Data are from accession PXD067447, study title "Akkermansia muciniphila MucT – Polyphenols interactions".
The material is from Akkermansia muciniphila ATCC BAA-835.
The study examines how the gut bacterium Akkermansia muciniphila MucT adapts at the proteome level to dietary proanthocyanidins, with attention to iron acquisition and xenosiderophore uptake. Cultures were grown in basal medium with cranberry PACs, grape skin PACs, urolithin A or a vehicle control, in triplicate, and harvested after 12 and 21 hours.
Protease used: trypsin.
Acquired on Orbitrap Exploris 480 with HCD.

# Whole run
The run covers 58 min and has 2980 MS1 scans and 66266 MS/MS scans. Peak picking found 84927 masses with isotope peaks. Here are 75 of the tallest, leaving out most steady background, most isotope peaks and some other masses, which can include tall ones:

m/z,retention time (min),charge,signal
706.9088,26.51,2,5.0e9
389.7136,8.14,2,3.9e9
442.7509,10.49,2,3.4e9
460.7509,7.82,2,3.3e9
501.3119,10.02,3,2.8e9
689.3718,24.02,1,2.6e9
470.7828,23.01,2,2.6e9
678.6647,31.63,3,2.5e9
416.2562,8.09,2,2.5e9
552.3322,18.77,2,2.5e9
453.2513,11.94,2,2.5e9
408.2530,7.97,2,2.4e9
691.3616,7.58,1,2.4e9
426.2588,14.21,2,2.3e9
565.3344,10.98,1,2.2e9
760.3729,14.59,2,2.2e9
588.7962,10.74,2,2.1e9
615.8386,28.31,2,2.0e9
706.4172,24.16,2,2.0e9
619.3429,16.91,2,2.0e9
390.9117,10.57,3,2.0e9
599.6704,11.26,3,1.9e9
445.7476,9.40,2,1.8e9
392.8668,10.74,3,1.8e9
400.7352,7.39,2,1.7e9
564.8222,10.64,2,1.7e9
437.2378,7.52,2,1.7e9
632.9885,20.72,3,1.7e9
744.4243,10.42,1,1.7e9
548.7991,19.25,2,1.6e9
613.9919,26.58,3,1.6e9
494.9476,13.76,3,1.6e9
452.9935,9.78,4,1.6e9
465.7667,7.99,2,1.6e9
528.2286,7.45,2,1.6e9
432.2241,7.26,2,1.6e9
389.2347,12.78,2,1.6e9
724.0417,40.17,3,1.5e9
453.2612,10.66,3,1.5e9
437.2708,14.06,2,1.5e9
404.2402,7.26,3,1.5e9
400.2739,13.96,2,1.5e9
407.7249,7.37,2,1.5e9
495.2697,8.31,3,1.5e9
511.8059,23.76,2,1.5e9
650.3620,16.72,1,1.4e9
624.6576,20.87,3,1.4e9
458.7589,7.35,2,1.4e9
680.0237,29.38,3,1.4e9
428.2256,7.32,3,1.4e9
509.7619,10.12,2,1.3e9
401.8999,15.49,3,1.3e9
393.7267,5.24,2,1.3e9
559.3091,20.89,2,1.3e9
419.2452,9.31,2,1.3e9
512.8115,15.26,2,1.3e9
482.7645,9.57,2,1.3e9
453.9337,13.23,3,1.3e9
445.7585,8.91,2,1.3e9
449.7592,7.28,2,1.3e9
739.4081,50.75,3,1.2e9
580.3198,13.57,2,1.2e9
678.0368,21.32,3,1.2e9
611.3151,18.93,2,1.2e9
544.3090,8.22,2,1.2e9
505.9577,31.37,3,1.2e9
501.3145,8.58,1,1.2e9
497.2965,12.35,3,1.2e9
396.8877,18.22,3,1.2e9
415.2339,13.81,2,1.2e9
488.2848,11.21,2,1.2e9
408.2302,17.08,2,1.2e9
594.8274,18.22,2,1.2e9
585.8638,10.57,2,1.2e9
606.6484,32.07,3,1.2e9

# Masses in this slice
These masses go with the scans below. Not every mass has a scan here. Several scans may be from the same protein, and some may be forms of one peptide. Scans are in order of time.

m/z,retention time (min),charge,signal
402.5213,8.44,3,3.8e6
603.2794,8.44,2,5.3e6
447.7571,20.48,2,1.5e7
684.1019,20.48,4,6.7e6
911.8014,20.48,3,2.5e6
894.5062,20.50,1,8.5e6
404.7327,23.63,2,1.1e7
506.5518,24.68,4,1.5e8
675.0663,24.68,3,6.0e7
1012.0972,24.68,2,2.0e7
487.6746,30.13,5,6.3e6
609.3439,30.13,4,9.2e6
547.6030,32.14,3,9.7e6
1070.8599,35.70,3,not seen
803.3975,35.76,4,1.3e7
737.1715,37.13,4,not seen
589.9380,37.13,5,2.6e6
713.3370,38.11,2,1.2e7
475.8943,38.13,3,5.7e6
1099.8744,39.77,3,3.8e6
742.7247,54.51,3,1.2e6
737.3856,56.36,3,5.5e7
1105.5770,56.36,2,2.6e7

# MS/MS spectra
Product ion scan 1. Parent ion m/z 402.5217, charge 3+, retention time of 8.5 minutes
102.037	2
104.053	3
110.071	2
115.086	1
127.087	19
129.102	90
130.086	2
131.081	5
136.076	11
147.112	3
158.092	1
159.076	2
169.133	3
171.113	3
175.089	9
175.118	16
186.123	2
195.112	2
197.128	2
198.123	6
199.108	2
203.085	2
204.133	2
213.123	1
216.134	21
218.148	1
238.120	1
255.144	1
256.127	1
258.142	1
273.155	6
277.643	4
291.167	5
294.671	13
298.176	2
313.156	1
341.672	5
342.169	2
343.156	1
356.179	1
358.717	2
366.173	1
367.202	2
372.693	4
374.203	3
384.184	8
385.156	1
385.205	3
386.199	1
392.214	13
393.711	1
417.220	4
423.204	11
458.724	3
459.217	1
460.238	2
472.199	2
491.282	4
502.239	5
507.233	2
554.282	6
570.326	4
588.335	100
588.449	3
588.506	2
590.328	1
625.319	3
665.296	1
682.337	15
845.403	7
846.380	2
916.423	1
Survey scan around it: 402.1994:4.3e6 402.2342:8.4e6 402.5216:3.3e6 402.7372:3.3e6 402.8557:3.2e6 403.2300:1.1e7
Ranked matches:
1. AMSAYGAHNQR 99%
From: GTP cyclohydrolase FolE2 (folE2, B2ULP4)
Fragment annotation:
104.053 M immonium
110.071 H immonium
136.076 Y immonium
158.092 y1-NH3
175.089 a2
175.118 y1
203.085 b2
277.643 y4++
341.672 y6++
417.220 y3
423.204 y7++
458.724 y8++
502.239 y9++
554.282 y4
625.319 y5
682.337 y6
845.403 y7

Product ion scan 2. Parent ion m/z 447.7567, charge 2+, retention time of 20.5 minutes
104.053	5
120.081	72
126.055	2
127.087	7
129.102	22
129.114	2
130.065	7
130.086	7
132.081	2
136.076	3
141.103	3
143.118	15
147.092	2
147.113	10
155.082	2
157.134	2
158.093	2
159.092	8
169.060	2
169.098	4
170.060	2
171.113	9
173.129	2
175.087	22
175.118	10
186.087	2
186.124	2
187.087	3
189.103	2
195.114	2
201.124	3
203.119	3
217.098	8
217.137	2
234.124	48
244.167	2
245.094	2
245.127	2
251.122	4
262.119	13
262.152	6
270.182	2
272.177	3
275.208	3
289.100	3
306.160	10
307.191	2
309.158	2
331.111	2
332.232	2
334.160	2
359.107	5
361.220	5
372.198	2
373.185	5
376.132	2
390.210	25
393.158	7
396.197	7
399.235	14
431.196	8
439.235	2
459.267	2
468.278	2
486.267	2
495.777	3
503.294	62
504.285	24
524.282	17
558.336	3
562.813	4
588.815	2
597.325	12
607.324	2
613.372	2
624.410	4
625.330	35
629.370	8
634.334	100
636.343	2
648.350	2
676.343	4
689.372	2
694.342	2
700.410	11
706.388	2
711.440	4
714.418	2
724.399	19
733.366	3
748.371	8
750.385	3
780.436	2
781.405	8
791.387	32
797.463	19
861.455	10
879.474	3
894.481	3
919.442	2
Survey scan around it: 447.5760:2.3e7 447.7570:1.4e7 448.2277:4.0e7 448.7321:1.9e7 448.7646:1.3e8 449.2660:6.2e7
Ranked matches:
1. GLVTYSVR 90%
From: GTP cyclohydrolase FolE2 (folE2, B2ULP4)
Fragment annotation:
129.114 R immonium
136.076 Y immonium
143.118 a2
158.093 y1-NH3
171.113 b2
175.118 y1
270.182 b3
361.220 y3
524.282 y4
607.324 y5-H2O
625.330 y5
706.388 y6-H2O
724.399 y6
Further peaks fit a co-eluting peptide: NFMIQSR/2 at m/z 448.23, with b2 262.119, y2 262.152, y3 390.210, b3 393.158, y4 503.294, y5 634.334, y6 781.405

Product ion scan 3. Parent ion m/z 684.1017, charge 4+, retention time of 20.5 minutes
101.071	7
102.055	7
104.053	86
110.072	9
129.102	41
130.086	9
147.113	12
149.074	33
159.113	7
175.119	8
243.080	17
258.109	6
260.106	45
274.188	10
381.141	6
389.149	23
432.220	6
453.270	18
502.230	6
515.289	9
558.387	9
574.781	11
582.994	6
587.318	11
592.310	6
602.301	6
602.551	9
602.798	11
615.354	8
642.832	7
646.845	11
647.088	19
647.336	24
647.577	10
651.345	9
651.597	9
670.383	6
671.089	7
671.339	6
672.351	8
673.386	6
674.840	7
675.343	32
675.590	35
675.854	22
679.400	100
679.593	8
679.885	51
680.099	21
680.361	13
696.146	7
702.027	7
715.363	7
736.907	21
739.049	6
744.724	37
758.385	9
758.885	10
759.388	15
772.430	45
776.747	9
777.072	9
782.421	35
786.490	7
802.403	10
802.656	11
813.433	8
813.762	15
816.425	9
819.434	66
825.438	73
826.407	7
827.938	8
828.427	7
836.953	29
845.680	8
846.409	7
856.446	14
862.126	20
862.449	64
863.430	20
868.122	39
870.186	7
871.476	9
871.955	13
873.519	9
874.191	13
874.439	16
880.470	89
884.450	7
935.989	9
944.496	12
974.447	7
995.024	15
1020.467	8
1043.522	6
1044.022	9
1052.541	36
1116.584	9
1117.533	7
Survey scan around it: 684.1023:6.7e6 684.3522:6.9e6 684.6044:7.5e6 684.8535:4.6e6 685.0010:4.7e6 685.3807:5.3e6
Ranked matches:
1. MQELKDTQSEADTRNISIDRVGVK 99%
From: GTP cyclohydrolase FolE2 (folE2, B2ULP4)
Fragment annotation:
101.071 Q immonium
102.055 E immonium
104.053 M immonium
129.102 y1-H2O
130.086 y1-NH3
147.113 y1
243.080 b2-NH3
258.109 internal QE
260.106 b2
389.149 b3
453.270 y12+++
502.230 b4
515.289 y14+++
587.318 y16+++
651.345 y23++++
651.597 y23++++ M+1
679.400 y12++
679.593 precursor-H2O++++
702.027 y19+++
736.907 y13++
744.724 y20+++
772.430 y14++
782.421 y21+++
786.490 y7
825.438 y22+++
827.938 y15-H2O++
836.953 y15++
846.409 b7
868.122 y23+++
871.476 y16-H2O++
871.955 y16-NH3++
873.519 y8
880.470 y16++
935.989 y17-NH3++
944.496 y17++
995.024 y18++
1043.522 y19-H2O++
1044.022 y19-NH3++
1052.541 y19++
1116.584 y20++

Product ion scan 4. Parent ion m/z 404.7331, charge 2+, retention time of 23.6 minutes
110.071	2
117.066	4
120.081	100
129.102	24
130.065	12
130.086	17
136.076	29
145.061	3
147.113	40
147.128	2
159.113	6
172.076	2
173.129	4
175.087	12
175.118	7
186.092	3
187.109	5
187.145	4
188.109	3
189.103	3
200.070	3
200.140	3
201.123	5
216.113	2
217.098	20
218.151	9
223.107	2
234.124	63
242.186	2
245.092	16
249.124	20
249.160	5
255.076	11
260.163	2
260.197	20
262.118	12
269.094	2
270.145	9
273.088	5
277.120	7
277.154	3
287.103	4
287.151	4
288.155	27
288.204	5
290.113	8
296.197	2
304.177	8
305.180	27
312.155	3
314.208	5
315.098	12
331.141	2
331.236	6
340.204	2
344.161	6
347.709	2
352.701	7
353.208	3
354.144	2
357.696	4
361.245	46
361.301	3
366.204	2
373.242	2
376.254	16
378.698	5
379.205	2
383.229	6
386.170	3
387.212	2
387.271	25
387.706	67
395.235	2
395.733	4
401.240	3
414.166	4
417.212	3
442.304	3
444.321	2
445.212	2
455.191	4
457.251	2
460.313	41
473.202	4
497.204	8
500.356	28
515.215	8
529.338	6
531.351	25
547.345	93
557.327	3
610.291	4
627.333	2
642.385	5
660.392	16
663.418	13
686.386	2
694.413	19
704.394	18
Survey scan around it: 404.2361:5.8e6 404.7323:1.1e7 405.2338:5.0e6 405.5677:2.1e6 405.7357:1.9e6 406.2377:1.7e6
Ranked matches:
1. NFSVTLK 99%
From: Thiol:disulfide interchange protein-like protein (Amuc_0343, B2UMX6)
Fragment annotation:
120.081 F immonium
129.102 y1-H2O
130.086 y1-NH3
147.113 y1
159.113 internal SV-CO
173.129 internal VT-CO
187.109 internal SV
201.123 internal VT
234.124 a2
242.186 y2-H2O
245.092 b2-NH3
260.197 y2
262.118 b2
270.145 internal SVT-H2O
288.155 internal SVT
296.197 internal VTL-H2O
314.208 internal VTL
331.141 b3-H2O
347.709 y6++
361.245 y3
401.240 internal SVTL
442.304 y4-H2O
460.313 y4
529.338 y5-H2O
547.345 y5
694.413 y6
Further peaks fit a co-eluting peptide: FESLLAK/2 at m/z 404.24, with y2 218.151, b2 277.120, y3 331.236, y4 444.321, y5 531.351, y6 660.392

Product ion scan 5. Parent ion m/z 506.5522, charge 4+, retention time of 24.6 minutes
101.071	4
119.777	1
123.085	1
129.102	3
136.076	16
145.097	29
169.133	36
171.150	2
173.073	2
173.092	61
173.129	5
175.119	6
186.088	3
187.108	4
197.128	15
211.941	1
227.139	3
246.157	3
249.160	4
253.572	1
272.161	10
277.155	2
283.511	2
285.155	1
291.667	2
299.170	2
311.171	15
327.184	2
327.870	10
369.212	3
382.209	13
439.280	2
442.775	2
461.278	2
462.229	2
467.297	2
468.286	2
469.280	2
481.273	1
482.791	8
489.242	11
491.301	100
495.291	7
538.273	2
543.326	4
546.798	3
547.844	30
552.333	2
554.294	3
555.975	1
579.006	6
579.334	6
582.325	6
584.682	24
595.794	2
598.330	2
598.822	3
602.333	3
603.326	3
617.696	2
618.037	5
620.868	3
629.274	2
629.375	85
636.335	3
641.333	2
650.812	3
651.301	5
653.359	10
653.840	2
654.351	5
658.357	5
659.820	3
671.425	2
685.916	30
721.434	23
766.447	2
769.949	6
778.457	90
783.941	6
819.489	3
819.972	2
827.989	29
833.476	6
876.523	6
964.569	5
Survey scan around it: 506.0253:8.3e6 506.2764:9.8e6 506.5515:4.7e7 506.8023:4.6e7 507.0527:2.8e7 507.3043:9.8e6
Ranked matches:
1. TAVPVNALYLPGRKPAVTR 99%
From: Thiol:disulfide interchange protein-like protein (Amuc_0343, B2UMX6)
Fragment annotation:
136.076 Y immonium
145.097 a2
169.133 internal VP-CO
173.092 b2
175.119 y1
186.088 internal NA
197.128 internal VP
249.160 internal LY-CO
272.161 b3
277.155 internal LY
285.155 internal VNA
299.170 internal NAL
311.171 internal PVN
327.870 y9+++
369.212 b4
382.209 internal PVNA
439.280 internal PGRK
442.775 y8++
461.278 internal ALYL
468.286 b5
482.791 y9-NH3++
491.301 y9++
495.291 internal PVNAL
543.326 y5
547.844 y10++
552.333 y15+++
582.325 b6
584.682 y16+++
620.868 y11-NH3++
629.375 y11++
636.335 b7-NH3
653.359 b7
658.357 internal PVNALY
671.425 y6
685.916 y12++
721.434 y13++
766.447 b8
769.949 y14-NH3++
778.457 y14++
827.989 y15++
876.523 y16++
964.569 y9-NH3

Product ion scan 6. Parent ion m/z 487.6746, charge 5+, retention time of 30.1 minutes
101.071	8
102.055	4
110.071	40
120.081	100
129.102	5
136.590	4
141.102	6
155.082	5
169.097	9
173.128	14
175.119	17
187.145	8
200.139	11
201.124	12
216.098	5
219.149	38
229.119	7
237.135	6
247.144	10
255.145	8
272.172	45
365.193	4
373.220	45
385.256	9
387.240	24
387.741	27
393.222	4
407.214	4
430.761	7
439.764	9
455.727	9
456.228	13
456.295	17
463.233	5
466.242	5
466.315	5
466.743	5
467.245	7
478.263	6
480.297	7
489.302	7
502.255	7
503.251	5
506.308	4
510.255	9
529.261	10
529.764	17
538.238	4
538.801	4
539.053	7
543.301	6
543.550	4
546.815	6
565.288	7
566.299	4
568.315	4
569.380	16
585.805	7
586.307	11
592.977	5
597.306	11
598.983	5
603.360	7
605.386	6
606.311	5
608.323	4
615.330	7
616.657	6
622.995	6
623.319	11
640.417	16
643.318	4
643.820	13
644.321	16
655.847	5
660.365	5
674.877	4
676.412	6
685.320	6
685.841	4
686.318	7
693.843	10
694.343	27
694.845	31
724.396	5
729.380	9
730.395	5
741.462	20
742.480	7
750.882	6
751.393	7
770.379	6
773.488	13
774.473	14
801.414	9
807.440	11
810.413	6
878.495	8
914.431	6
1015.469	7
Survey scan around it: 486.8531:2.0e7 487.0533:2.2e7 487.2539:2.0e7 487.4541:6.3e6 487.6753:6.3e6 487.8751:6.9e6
Ranked matches:
1. FVEALHQHGPLLDVHTALAIPR 99%
From: GTP cyclohydrolase FolE2 (folE2, B2ULP4)
Fragment annotation:
101.071 Q immonium
102.055 E immonium
110.071 H immonium
120.081 F immonium
136.590 y2++
175.119 y1
219.149 a2
247.144 b2
255.145 y2-NH3
272.172 y2
385.256 y3
430.761 y8-H2O++
439.764 y8++
456.295 y4
480.297 y9-H2O++
489.302 y9++
510.255 b9++
546.815 y10++
569.380 y5
598.983 b16+++
603.360 y11++
615.330 b11++
640.417 y6
660.365 b18+++
729.380 b13++
741.462 y7

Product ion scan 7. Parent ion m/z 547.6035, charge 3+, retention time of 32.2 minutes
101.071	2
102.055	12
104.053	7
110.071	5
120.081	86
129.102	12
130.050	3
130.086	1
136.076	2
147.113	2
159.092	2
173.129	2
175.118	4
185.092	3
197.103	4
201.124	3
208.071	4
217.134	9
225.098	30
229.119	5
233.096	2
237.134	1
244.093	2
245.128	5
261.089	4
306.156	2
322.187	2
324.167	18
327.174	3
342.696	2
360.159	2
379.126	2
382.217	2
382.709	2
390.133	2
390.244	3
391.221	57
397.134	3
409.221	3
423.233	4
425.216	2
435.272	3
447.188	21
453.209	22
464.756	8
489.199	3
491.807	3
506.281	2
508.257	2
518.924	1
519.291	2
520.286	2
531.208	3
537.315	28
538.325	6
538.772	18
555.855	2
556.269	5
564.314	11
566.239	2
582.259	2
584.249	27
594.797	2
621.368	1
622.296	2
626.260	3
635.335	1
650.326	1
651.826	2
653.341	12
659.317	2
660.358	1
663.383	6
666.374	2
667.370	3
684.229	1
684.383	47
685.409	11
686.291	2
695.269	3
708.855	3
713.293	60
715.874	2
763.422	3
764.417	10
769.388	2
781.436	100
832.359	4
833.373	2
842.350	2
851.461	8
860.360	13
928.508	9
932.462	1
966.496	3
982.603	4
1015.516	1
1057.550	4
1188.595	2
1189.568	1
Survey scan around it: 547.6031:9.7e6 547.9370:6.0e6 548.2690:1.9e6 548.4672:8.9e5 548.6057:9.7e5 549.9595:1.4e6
Ranked matches:
1. SHVEMEFPFFRSK 99%
From: GTP cyclohydrolase FolE2 (folE2, B2ULP4)
Fragment annotation:
102.055 E immonium
104.053 M immonium
110.071 H immonium
120.081 F immonium
129.102 y1-H2O
130.086 y1-NH3
147.113 y1
197.103 a2
201.124 internal VE-CO
217.134 internal FP-CO
225.098 b2
229.119 internal VE
233.096 internal EM-CO
237.134 internal HV
245.128 internal FP
261.089 internal EM
306.156 b3-H2O
324.167 b3
342.696 y5++
360.159 internal VEM
382.217 y6-H2O++
382.709 y6-NH3++
390.133 internal EME
390.244 y3
391.221 y6++
425.216 a4
453.209 b4
464.756 y7++
489.199 internal VEME
520.286 y4-NH3
537.315 y4
566.239 b5-H2O
584.249 b5
594.797 y9++
635.335 internal PFFRS
659.317 y10++
666.374 y5-H2O
684.383 y5
708.855 y11++
713.293 b6
763.422 y6-H2O
781.436 y6
842.350 b7-H2O
860.360 b7
928.508 y7
1057.550 y8
1188.595 y9

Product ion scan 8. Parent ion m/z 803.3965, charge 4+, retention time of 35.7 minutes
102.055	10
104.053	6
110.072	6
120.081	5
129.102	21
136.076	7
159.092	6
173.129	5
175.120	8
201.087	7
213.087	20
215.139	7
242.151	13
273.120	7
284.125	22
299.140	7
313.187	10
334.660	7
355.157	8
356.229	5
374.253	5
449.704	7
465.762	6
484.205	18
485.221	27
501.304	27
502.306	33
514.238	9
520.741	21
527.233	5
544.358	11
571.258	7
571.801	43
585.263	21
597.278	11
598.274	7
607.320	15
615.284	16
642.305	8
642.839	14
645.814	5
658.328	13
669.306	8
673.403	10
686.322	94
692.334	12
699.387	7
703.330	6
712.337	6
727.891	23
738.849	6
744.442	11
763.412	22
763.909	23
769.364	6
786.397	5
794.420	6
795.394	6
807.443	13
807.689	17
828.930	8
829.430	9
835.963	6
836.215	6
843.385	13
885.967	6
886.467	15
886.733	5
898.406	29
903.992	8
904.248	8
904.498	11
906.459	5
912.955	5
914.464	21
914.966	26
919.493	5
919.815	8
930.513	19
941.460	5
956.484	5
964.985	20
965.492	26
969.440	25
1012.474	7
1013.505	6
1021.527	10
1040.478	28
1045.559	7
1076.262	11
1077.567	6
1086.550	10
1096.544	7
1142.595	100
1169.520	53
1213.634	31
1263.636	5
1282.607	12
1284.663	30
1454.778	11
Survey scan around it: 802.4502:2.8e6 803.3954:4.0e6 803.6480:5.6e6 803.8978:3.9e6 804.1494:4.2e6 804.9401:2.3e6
Ranked matches:
1. RGDGQTAPDAAELTGNMAGLAAPDWAEGLKAR 99%
From: Thiol:disulfide interchange protein-like protein (Amuc_0343, B2UMX6)
Fragment annotation:
102.055 E immonium
104.053 M immonium
159.092 W immonium
175.120 y1
201.087 internal AE
213.087 internal PD
215.139 internal LT
242.151 internal AGL
273.120 internal TGN
284.125 internal APD
299.140 b6-H2O++
313.187 internal AGLA
334.660 b7-H2O++
374.253 y3
449.704 b9++
465.762 y8++
484.205 internal PDAAE
485.221 b10++
514.238 b5
520.741 b11++
544.358 y5
571.801 y10++
585.263 b12++
597.278 b6-H2O
607.320 y11++
615.284 b6
642.839 y12++
658.328 a7
673.403 y6
686.322 b7
692.334 b14++
699.387 y13++
727.891 y14++
744.442 y7
763.412 y15++
763.909 y15++ M+1
828.930 y16++
829.430 y16++ M+1
843.385 b17++
898.406 b9
914.464 y18++
914.966 y18++ M+1
930.513 y8
956.484 y19-NH3++
964.985 y19++
965.492 y19++ M+1
969.440 b10
1021.527 y20++
1040.478 b11
1142.595 y10
1169.520 b12
1213.634 y11
1282.607 b13
1284.663 y12
1454.778 y14

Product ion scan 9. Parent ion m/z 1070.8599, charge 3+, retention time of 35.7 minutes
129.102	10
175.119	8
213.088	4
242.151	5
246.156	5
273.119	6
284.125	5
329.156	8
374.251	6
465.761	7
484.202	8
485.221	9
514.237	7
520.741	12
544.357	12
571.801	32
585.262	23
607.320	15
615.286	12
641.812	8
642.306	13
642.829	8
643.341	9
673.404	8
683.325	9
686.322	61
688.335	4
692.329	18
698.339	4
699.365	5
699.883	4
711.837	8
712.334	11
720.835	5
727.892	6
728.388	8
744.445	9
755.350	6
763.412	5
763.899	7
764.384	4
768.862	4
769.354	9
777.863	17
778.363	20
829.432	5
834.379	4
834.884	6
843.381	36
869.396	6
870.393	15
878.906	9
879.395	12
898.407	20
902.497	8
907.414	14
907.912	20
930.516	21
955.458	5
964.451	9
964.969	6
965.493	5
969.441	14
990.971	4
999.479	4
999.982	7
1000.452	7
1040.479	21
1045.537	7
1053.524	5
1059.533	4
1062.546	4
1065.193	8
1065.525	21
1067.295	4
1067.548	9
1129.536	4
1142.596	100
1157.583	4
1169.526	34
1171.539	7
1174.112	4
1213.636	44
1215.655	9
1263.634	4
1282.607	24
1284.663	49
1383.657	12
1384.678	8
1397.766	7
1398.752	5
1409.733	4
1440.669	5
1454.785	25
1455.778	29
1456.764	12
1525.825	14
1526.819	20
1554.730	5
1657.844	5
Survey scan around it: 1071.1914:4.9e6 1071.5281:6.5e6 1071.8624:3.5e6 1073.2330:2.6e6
The same neutral mass as scan 8, at another charge and at about the same time. The peaks in common include that scan's y10++, y11, y11++, y12, y12++, y14, y14++ and y15++.
Ranked matches:
1. RGDGQTAPDAAELTGNMAGLAAPDWAEGLKAR 99%
From: Thiol:disulfide interchange protein-like protein (Amuc_0343, B2UMX6)
Fragment annotation:
175.119 y1
213.088 internal PD
242.151 internal AGL
246.156 y2
273.119 internal TGN
284.125 internal APD
329.156 b3
374.251 y3
465.761 y8++
484.202 internal PDAAE
485.221 b10++
514.237 b5
520.741 b11++
544.357 y5
571.801 y10++
585.262 b12++
607.320 y11++
615.286 b6
641.812 b13++
642.829 y12++
673.404 y6
683.325 b14-H2O++
686.322 b7
692.329 b14++
711.837 b15-H2O++
712.334 b15-NH3++
720.835 b15++
727.892 y14++
728.388 y14++ M+1
744.445 y7
763.412 y15++
768.862 b16-H2O++
769.354 b16-NH3++
777.863 b16++
778.363 b16++ M+1
834.379 b17-H2O++
834.884 b17-H2O++ M+1
843.381 b17++
870.393 b18-NH3++
878.906 b18++
898.407 b9
907.414 b19++
907.912 b19++ M+1
930.516 y8
969.441 b10
990.971 b21-NH3++
999.479 b21++
999.982 b21++ M+1
1040.479 b11
1045.537 y9
1065.193 precursor-NH3+++
1065.525 precursor-NH3+++ M+1
1142.596 y10
1169.526 b12
1213.636 y11
1282.607 b13
1284.663 y12
1383.657 b14
1397.766 y13
1440.669 b15
1454.785 y14
1455.778 y14 M+1
1525.825 y15
1526.819 y15 M+1
1554.730 b16

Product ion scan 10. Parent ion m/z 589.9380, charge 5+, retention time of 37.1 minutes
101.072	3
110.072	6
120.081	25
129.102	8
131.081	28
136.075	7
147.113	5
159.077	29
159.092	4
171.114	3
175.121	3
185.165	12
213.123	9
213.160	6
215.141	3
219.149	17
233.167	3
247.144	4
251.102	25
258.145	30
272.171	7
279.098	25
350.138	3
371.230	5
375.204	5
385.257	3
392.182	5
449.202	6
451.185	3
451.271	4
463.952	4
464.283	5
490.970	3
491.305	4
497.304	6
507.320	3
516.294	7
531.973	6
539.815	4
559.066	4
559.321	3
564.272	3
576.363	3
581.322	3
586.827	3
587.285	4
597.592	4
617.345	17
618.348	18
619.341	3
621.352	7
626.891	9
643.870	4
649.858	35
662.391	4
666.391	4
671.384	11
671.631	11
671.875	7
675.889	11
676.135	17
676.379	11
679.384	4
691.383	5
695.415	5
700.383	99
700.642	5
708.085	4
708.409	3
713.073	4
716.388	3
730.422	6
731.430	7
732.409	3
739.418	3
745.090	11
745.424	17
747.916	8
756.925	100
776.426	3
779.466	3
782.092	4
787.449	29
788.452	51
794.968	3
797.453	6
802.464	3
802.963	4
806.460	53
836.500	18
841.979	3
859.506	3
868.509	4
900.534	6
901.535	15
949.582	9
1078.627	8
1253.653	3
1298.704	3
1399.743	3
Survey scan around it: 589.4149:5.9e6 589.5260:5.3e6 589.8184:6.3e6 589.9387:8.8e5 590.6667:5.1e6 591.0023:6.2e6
Against scan 6, the neutral mass is about 511.32 Da heavier. Recurring here: that scan's b2 and y1. Shifted by that mass, divided by the ion's charge: scan 6's y8++ to 695.415 (y12++ here), y10++ to 802.464 (y14++ here).
Ranked matches:
1. FVEALHQHGPLLDVHTALAIPRELLR 60%
2. another sequence or form 40%
From: GTP cyclohydrolase FolE2 (folE2, B2ULP4), if the peptide is right
Fragment annotation:
101.072 Q immonium
110.072 H immonium
120.081 F immonium
175.121 y1
219.149 a2
247.144 b2
463.952 y12+++
464.283 y12+++ M+1
576.363 y10++
626.891 y11++
671.875 b12++
695.415 y12++
802.464 y14++
802.963 y14++ M+1
949.582 y8-H2O
Further peaks fit a co-eluting peptide: DYIGLTMLPR/2 at m/z 589.82, with y2 272.171, b2 279.098, y3 385.257, b3 392.182, b4 449.202, y4 516.294, y5 617.345, y7 787.449, y8 900.534

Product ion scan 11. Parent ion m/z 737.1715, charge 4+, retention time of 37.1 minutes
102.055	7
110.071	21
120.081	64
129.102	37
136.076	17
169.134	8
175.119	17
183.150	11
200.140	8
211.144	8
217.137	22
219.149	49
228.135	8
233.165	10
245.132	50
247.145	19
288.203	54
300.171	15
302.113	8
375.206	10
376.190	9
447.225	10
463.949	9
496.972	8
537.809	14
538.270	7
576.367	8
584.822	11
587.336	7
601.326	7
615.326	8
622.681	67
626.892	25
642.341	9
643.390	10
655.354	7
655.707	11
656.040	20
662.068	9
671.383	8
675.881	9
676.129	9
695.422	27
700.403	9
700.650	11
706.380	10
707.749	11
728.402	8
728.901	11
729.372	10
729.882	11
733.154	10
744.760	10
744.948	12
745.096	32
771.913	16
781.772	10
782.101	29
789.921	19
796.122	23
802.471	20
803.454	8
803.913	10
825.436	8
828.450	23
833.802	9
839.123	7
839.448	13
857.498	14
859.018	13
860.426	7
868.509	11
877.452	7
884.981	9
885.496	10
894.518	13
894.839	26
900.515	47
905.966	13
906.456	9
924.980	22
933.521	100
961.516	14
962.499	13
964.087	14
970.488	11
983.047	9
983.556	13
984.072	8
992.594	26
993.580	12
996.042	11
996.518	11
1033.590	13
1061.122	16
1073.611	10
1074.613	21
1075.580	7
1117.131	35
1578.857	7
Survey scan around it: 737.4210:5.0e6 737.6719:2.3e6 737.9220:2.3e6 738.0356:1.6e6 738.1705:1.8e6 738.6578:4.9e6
Against scan 6, this peptide measures about 511.32 Da heavier. The peaks in common include that scan's b2, b11++, b13++ and y1. Moved by the same mass, divided by the ion's charge: scan 6's y8++ to 695.422 (y12++ here), y9++ to 744.948 (y13++ here), y10++ to 802.471 (y14++ here), y11++ to 859.018 (y15++ here).
Ranked matches:
1. FVEALHQHGPLLDVHTALAIPRELLR 99%
From: GTP cyclohydrolase FolE2 (folE2, B2ULP4)
Fragment annotation:
102.055 E immonium
110.071 H immonium
120.081 F immonium
175.119 y1
183.150 internal PL-CO
211.144 internal PL
219.149 a2
247.145 b2
288.203 y2
376.190 b3
447.225 b4
463.949 y12+++
496.972 y13+++
576.367 y10++
615.326 b11++
626.892 y11++
662.068 y18+++
695.422 y12++
700.403 y25++++
700.650 y25++++ M+1
707.749 y19+++
729.372 b13++
744.948 y13++
796.122 y21+++
802.471 y14++
825.436 b7
857.498 y23+++
859.018 y15++
900.515 y24+++
924.980 b17-NH3++
933.521 y25+++
962.499 b8
964.087 y17++
984.072 y18-NH3++
992.594 y18++
1061.122 y19++

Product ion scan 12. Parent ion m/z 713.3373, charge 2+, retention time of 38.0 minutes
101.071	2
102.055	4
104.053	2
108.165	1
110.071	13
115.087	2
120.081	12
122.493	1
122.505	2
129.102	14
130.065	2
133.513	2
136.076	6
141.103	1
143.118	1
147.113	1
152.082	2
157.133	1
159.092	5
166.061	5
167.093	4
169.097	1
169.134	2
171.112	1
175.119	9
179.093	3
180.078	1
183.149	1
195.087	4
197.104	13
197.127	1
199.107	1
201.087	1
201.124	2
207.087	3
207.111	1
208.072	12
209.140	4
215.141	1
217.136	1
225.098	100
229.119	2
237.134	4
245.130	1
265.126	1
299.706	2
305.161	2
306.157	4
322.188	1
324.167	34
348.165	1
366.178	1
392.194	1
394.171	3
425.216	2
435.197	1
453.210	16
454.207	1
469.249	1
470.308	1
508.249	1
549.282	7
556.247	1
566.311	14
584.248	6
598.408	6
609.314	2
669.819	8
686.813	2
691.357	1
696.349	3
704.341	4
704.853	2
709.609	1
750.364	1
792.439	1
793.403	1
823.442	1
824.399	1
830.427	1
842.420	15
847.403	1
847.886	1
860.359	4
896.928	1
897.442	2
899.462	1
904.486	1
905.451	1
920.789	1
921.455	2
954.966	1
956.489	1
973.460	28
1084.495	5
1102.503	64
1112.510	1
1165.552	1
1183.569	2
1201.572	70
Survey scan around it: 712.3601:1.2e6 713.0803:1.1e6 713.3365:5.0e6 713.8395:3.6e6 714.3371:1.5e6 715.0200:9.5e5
Compared with scan 7, the neutral mass is about 215.13 Da lighter. Recurring here: that scan's b2, b3, b4, b5 and b7. Shifted by that mass: scan 7's y3 to 175.119 (y1 here), y4 to 322.188 (y2 here), y6 to 566.311 (y4 here), y8 to 842.420 (y6 here), y9 to 973.460 (y7 here).
Ranked matches:
1. SHVEMEFPFFR 99%
From: GTP cyclohydrolase FolE2 (folE2, B2ULP4)
Fragment annotation:
102.055 E immonium
104.053 M immonium
110.071 H immonium
120.081 F immonium
175.119 y1
197.104 a2
201.124 internal VE-CO
207.087 b2-H2O
209.140 internal HV-CO
217.136 internal FP-CO
225.098 b2
229.119 internal VE
237.134 internal HV
245.130 internal FP
305.161 y2-NH3
306.157 b3-H2O
322.188 y2
324.167 b3
348.165 internal HVE-H2O
366.178 internal HVE
392.194 internal FPF
425.216 a4
435.197 b4-H2O
453.210 b4
549.282 y4-NH3
566.311 y4
584.248 b5
669.819 y10++
696.349 y5-NH3
842.420 y6
860.359 b7
973.460 y7
1084.495 y8-H2O
1102.503 y8
1183.569 y9-H2O
1201.572 y9

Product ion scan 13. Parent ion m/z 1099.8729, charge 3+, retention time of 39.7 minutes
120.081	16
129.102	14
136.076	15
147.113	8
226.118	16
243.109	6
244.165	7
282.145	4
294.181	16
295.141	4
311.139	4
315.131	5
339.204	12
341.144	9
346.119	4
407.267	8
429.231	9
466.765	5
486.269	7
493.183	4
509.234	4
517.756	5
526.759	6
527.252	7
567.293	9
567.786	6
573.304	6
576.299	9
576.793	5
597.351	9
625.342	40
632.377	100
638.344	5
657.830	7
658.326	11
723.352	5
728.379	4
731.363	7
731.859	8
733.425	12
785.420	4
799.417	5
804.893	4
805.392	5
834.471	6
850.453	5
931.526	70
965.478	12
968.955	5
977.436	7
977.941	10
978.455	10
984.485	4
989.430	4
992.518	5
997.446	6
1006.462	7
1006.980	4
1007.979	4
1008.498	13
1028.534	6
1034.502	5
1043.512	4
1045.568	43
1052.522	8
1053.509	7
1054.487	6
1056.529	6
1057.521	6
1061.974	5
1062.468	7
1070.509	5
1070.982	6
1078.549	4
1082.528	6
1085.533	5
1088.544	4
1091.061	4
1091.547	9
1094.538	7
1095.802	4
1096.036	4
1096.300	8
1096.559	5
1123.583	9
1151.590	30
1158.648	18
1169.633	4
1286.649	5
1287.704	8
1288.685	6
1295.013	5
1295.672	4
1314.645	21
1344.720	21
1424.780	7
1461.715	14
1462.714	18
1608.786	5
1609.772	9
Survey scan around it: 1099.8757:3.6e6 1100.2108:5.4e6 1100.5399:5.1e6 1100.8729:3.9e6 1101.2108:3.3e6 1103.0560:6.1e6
Ranked matches:
1. TNGRPVPQDSVYFFCNQGEINPTTPQIFK 99%
From: Thiol:disulfide interchange protein-like protein (Amuc_0343, B2UMX6)
Fragment annotation:
120.081 F immonium
129.102 y1-H2O
136.076 Y immonium
147.113 y1
226.118 internal PQ
243.109 internal NQ
294.181 y2
311.139 internal YF
315.131 internal QGE
339.204 internal PQI
341.144 internal PQD
346.119 internal CNQ
407.267 y3
486.269 internal PQIF
493.183 internal FCNQ
517.756 b10-H2O++
526.759 b10++
567.293 b11-H2O++
567.786 b11-NH3++
576.299 b11++
597.351 a6
625.342 b6
632.377 y5
657.830 b12++
658.326 b12++ M+1
728.379 y13-NH3++
731.363 b13++
731.859 b13++ M+1
733.425 y6
804.893 b14++
805.392 b14++ M+1
834.471 y7
850.453 b8
931.526 y8
965.478 b9
997.446 b18-NH3++
1028.534 y9-NH3
1034.502 b10-H2O
1045.568 y9
1052.522 b10
1061.974 b19-NH3++
1062.468 b19-NH3++ M+1
1123.583 a11
1151.590 b11
1158.648 y10
1286.649 a12
1287.704 y11
1314.645 b12
1344.720 y12
1461.715 b13
1462.714 b13 M+1
1608.786 b14

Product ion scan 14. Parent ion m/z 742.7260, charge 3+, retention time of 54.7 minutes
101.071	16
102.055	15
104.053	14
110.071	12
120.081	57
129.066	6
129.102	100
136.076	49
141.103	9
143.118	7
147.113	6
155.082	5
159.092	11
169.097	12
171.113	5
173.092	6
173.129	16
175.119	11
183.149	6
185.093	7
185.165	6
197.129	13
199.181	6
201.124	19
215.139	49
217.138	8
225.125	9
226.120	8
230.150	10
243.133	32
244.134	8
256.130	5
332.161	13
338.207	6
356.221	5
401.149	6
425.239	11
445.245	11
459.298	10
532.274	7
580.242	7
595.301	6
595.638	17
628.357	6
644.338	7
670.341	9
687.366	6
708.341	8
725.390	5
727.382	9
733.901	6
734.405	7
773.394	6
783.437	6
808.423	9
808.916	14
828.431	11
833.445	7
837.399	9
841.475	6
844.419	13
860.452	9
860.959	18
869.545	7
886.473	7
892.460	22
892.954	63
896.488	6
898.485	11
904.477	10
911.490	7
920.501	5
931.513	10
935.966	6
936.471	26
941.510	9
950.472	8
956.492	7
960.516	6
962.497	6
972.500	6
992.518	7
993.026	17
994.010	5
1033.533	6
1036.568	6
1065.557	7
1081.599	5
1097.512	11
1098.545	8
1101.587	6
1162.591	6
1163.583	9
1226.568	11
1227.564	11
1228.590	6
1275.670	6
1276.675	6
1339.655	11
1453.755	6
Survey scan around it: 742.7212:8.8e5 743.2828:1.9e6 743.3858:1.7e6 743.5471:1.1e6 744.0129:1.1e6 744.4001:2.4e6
Ranked matches:
1. ELLSPAYLLEFLEKEM[Oxidation]ER 90%
From: Thiol:disulfide interchange protein-like protein (Amuc_0343, B2UMX6)
Fragment annotation:
102.055 a1
104.053 M immonium
120.081 F immonium
136.076 Y immonium
175.119 y1
215.139 a2
225.125 b2-H2O
243.133 b2
256.130 internal SPA
332.161 internal PAY
338.207 b3-H2O
356.221 b3
425.239 b4-H2O
445.245 internal PAYL
580.242 y4
644.338 y5-CH4SO
670.341 y10++
708.341 y5
860.452 y14-CH4SO++
860.959 y14-CH4SO++ M+1
892.460 y14++
935.966 y15++
950.472 y7
960.516 y16-CH4SO++
992.518 y16++
1033.533 y8-CH4SO
1097.512 y8
1226.568 y9
1227.564 y9 M+1
1276.675 b11
1339.655 y10

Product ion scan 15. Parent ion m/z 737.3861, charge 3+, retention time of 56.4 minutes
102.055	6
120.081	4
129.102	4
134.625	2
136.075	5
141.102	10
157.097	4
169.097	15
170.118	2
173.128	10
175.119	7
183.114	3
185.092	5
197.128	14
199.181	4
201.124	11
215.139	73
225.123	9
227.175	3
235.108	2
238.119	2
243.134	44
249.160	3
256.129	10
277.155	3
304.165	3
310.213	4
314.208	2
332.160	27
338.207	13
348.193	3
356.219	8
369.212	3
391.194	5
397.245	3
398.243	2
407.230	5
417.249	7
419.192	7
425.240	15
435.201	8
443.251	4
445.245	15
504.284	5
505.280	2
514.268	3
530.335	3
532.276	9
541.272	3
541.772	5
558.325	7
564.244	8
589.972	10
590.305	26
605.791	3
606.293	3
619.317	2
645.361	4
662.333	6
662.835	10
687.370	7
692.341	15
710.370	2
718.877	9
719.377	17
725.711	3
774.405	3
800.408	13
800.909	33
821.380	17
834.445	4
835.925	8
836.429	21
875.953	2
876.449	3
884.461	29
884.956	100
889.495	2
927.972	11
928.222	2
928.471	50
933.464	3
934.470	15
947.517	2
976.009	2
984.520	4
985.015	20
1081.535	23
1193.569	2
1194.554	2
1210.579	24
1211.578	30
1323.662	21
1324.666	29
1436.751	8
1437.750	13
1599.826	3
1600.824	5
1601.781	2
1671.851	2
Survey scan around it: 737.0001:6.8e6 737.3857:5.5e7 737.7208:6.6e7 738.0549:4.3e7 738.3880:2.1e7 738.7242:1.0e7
Compared with scan 14, this peptide measures about 16.02 Da lighter. Recurring here: that scan's b2, b3 and y1. Moved by the same mass, divided by the ion's charge: scan 14's y7 to 934.470, y10 to 1323.662, y10++ to 662.333, y14++ to 884.461, y15++ to 927.972.
Ranked matches:
1. ELLSPAYLLEFLEKEMER 99%
From: Thiol:disulfide interchange protein-like protein (Amuc_0343, B2UMX6)
Fragment annotation:
102.055 a1
120.081 F immonium
136.075 Y immonium
141.102 internal PA-CO
157.097 internal SP-CO
169.097 internal PA
173.128 internal LS-CO
175.119 y1
183.114 internal LS-H2O
185.092 internal SP
199.181 internal LL-CO
201.124 internal LS
215.139 a2
225.123 b2-H2O
227.175 internal LL
235.108 internal AY
238.119 internal SPA-H2O
243.134 b2
249.160 internal YL-CO
256.129 internal SPA
277.155 internal YL
304.165 y2
314.208 internal LLS
332.160 internal PAY
338.207 b3-H2O
348.193 internal AYL
356.219 b3
369.212 internal LSPA
419.192 internal SPAY
425.240 b4-H2O
435.201 y3
443.251 b4
445.245 internal PAYL
541.272 y8++
558.325 internal PAYLL
564.244 y4
605.791 y9++
606.293 y9++ M+1
662.333 y10++
662.835 y10++ M+1
687.370 internal PAYLLE
692.341 y5
710.370 y11-NH3++
718.877 y11++
774.405 b7
800.408 y12++
821.380 y6
835.925 y13++
875.953 y14-NH3++
876.449 y14-NH3++ M+1
884.461 y14++
927.972 y15++
934.470 y7
976.009 y16-NH3++
984.520 y16++
1081.535 y8
1193.569 y9-NH3
1210.579 y9
1211.578 y9 M+1
1323.662 y10
1324.666 y10 M+1
1436.751 y11
1437.750 y11 M+1
1599.826 y12
1600.824 y12 M+1

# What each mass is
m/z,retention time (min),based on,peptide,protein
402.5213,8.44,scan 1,AMSAYGAHNQR,folE2
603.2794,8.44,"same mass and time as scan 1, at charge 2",AMSAYGAHNQR,folE2
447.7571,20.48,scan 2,GLVTYSVR,folE2
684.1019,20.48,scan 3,MQELKDTQSEADTRNISIDRVGVK,folE2
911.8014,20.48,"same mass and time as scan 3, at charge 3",MQELKDTQSEADTRNISIDRVGVK,folE2
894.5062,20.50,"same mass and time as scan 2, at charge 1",GLVTYSVR,folE2
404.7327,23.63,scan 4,NFSVTLK,Thiol:disulfide interchange protein-like protein (B2UMX6)
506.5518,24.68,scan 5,TAVPVNALYLPGRKPAVTR,Thiol:disulfide interchange protein-like protein (B2UMX6)
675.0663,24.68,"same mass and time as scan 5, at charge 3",TAVPVNALYLPGRKPAVTR,Thiol:disulfide interchange protein-like protein (B2UMX6)
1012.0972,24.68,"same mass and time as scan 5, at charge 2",TAVPVNALYLPGRKPAVTR,Thiol:disulfide interchange protein-like protein (B2UMX6)
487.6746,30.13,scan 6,FVEALHQHGPLLDVHTALAIPR,folE2
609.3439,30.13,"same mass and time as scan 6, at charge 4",FVEALHQHGPLLDVHTALAIPR,folE2
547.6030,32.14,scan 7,SHVEMEFPFFRSK,folE2
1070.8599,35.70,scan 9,RGDGQTAPDAAELTGNMAGLAAPDWAEGLKAR,Thiol:disulfide interchange protein-like protein (B2UMX6)
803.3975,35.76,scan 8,RGDGQTAPDAAELTGNMAGLAAPDWAEGLKAR,Thiol:disulfide interchange protein-like protein (B2UMX6)
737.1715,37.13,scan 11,FVEALHQHGPLLDVHTALAIPRELLR,folE2
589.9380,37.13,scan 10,FVEALHQHGPLLDVHTALAIPRELLR (uncertain),"folE2, if the peptide is right"
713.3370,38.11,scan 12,SHVEMEFPFFR,folE2
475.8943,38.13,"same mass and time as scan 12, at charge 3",SHVEMEFPFFR,folE2
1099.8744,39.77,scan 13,TNGRPVPQDSVYFFCNQGEINPTTPQIFK,Thiol:disulfide interchange protein-like protein (B2UMX6)
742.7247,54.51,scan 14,ELLSPAYLLEFLEKEM[Oxidation]ER,Thiol:disulfide interchange protein-like protein (B2UMX6)
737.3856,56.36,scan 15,ELLSPAYLLEFLEKEMER,Thiol:disulfide interchange protein-like protein (B2UMX6)
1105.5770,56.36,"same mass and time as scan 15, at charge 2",ELLSPAYLLEFLEKEMER,Thiol:disulfide interchange protein-like protein (B2UMX6)

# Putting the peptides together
- Scans 1, 2, 3, 6, 7, 11 and 12: 7 peptides of GTP cyclohydrolase FolE2 (folE2, B2ULP4). These scans cover residues 1-24, 64-89, 96-108 and 155-173 of its 264 residues. Scan 10 may belong here too.
- Scans 4, 5, 8, 9, 13, 14 and 15: 5 peptides of Thiol:disulfide interchange protein-like protein (Amuc_0343, B2UMX6). These scans cover residues 165-203, 217-245 and 740-776 of its 776 residues.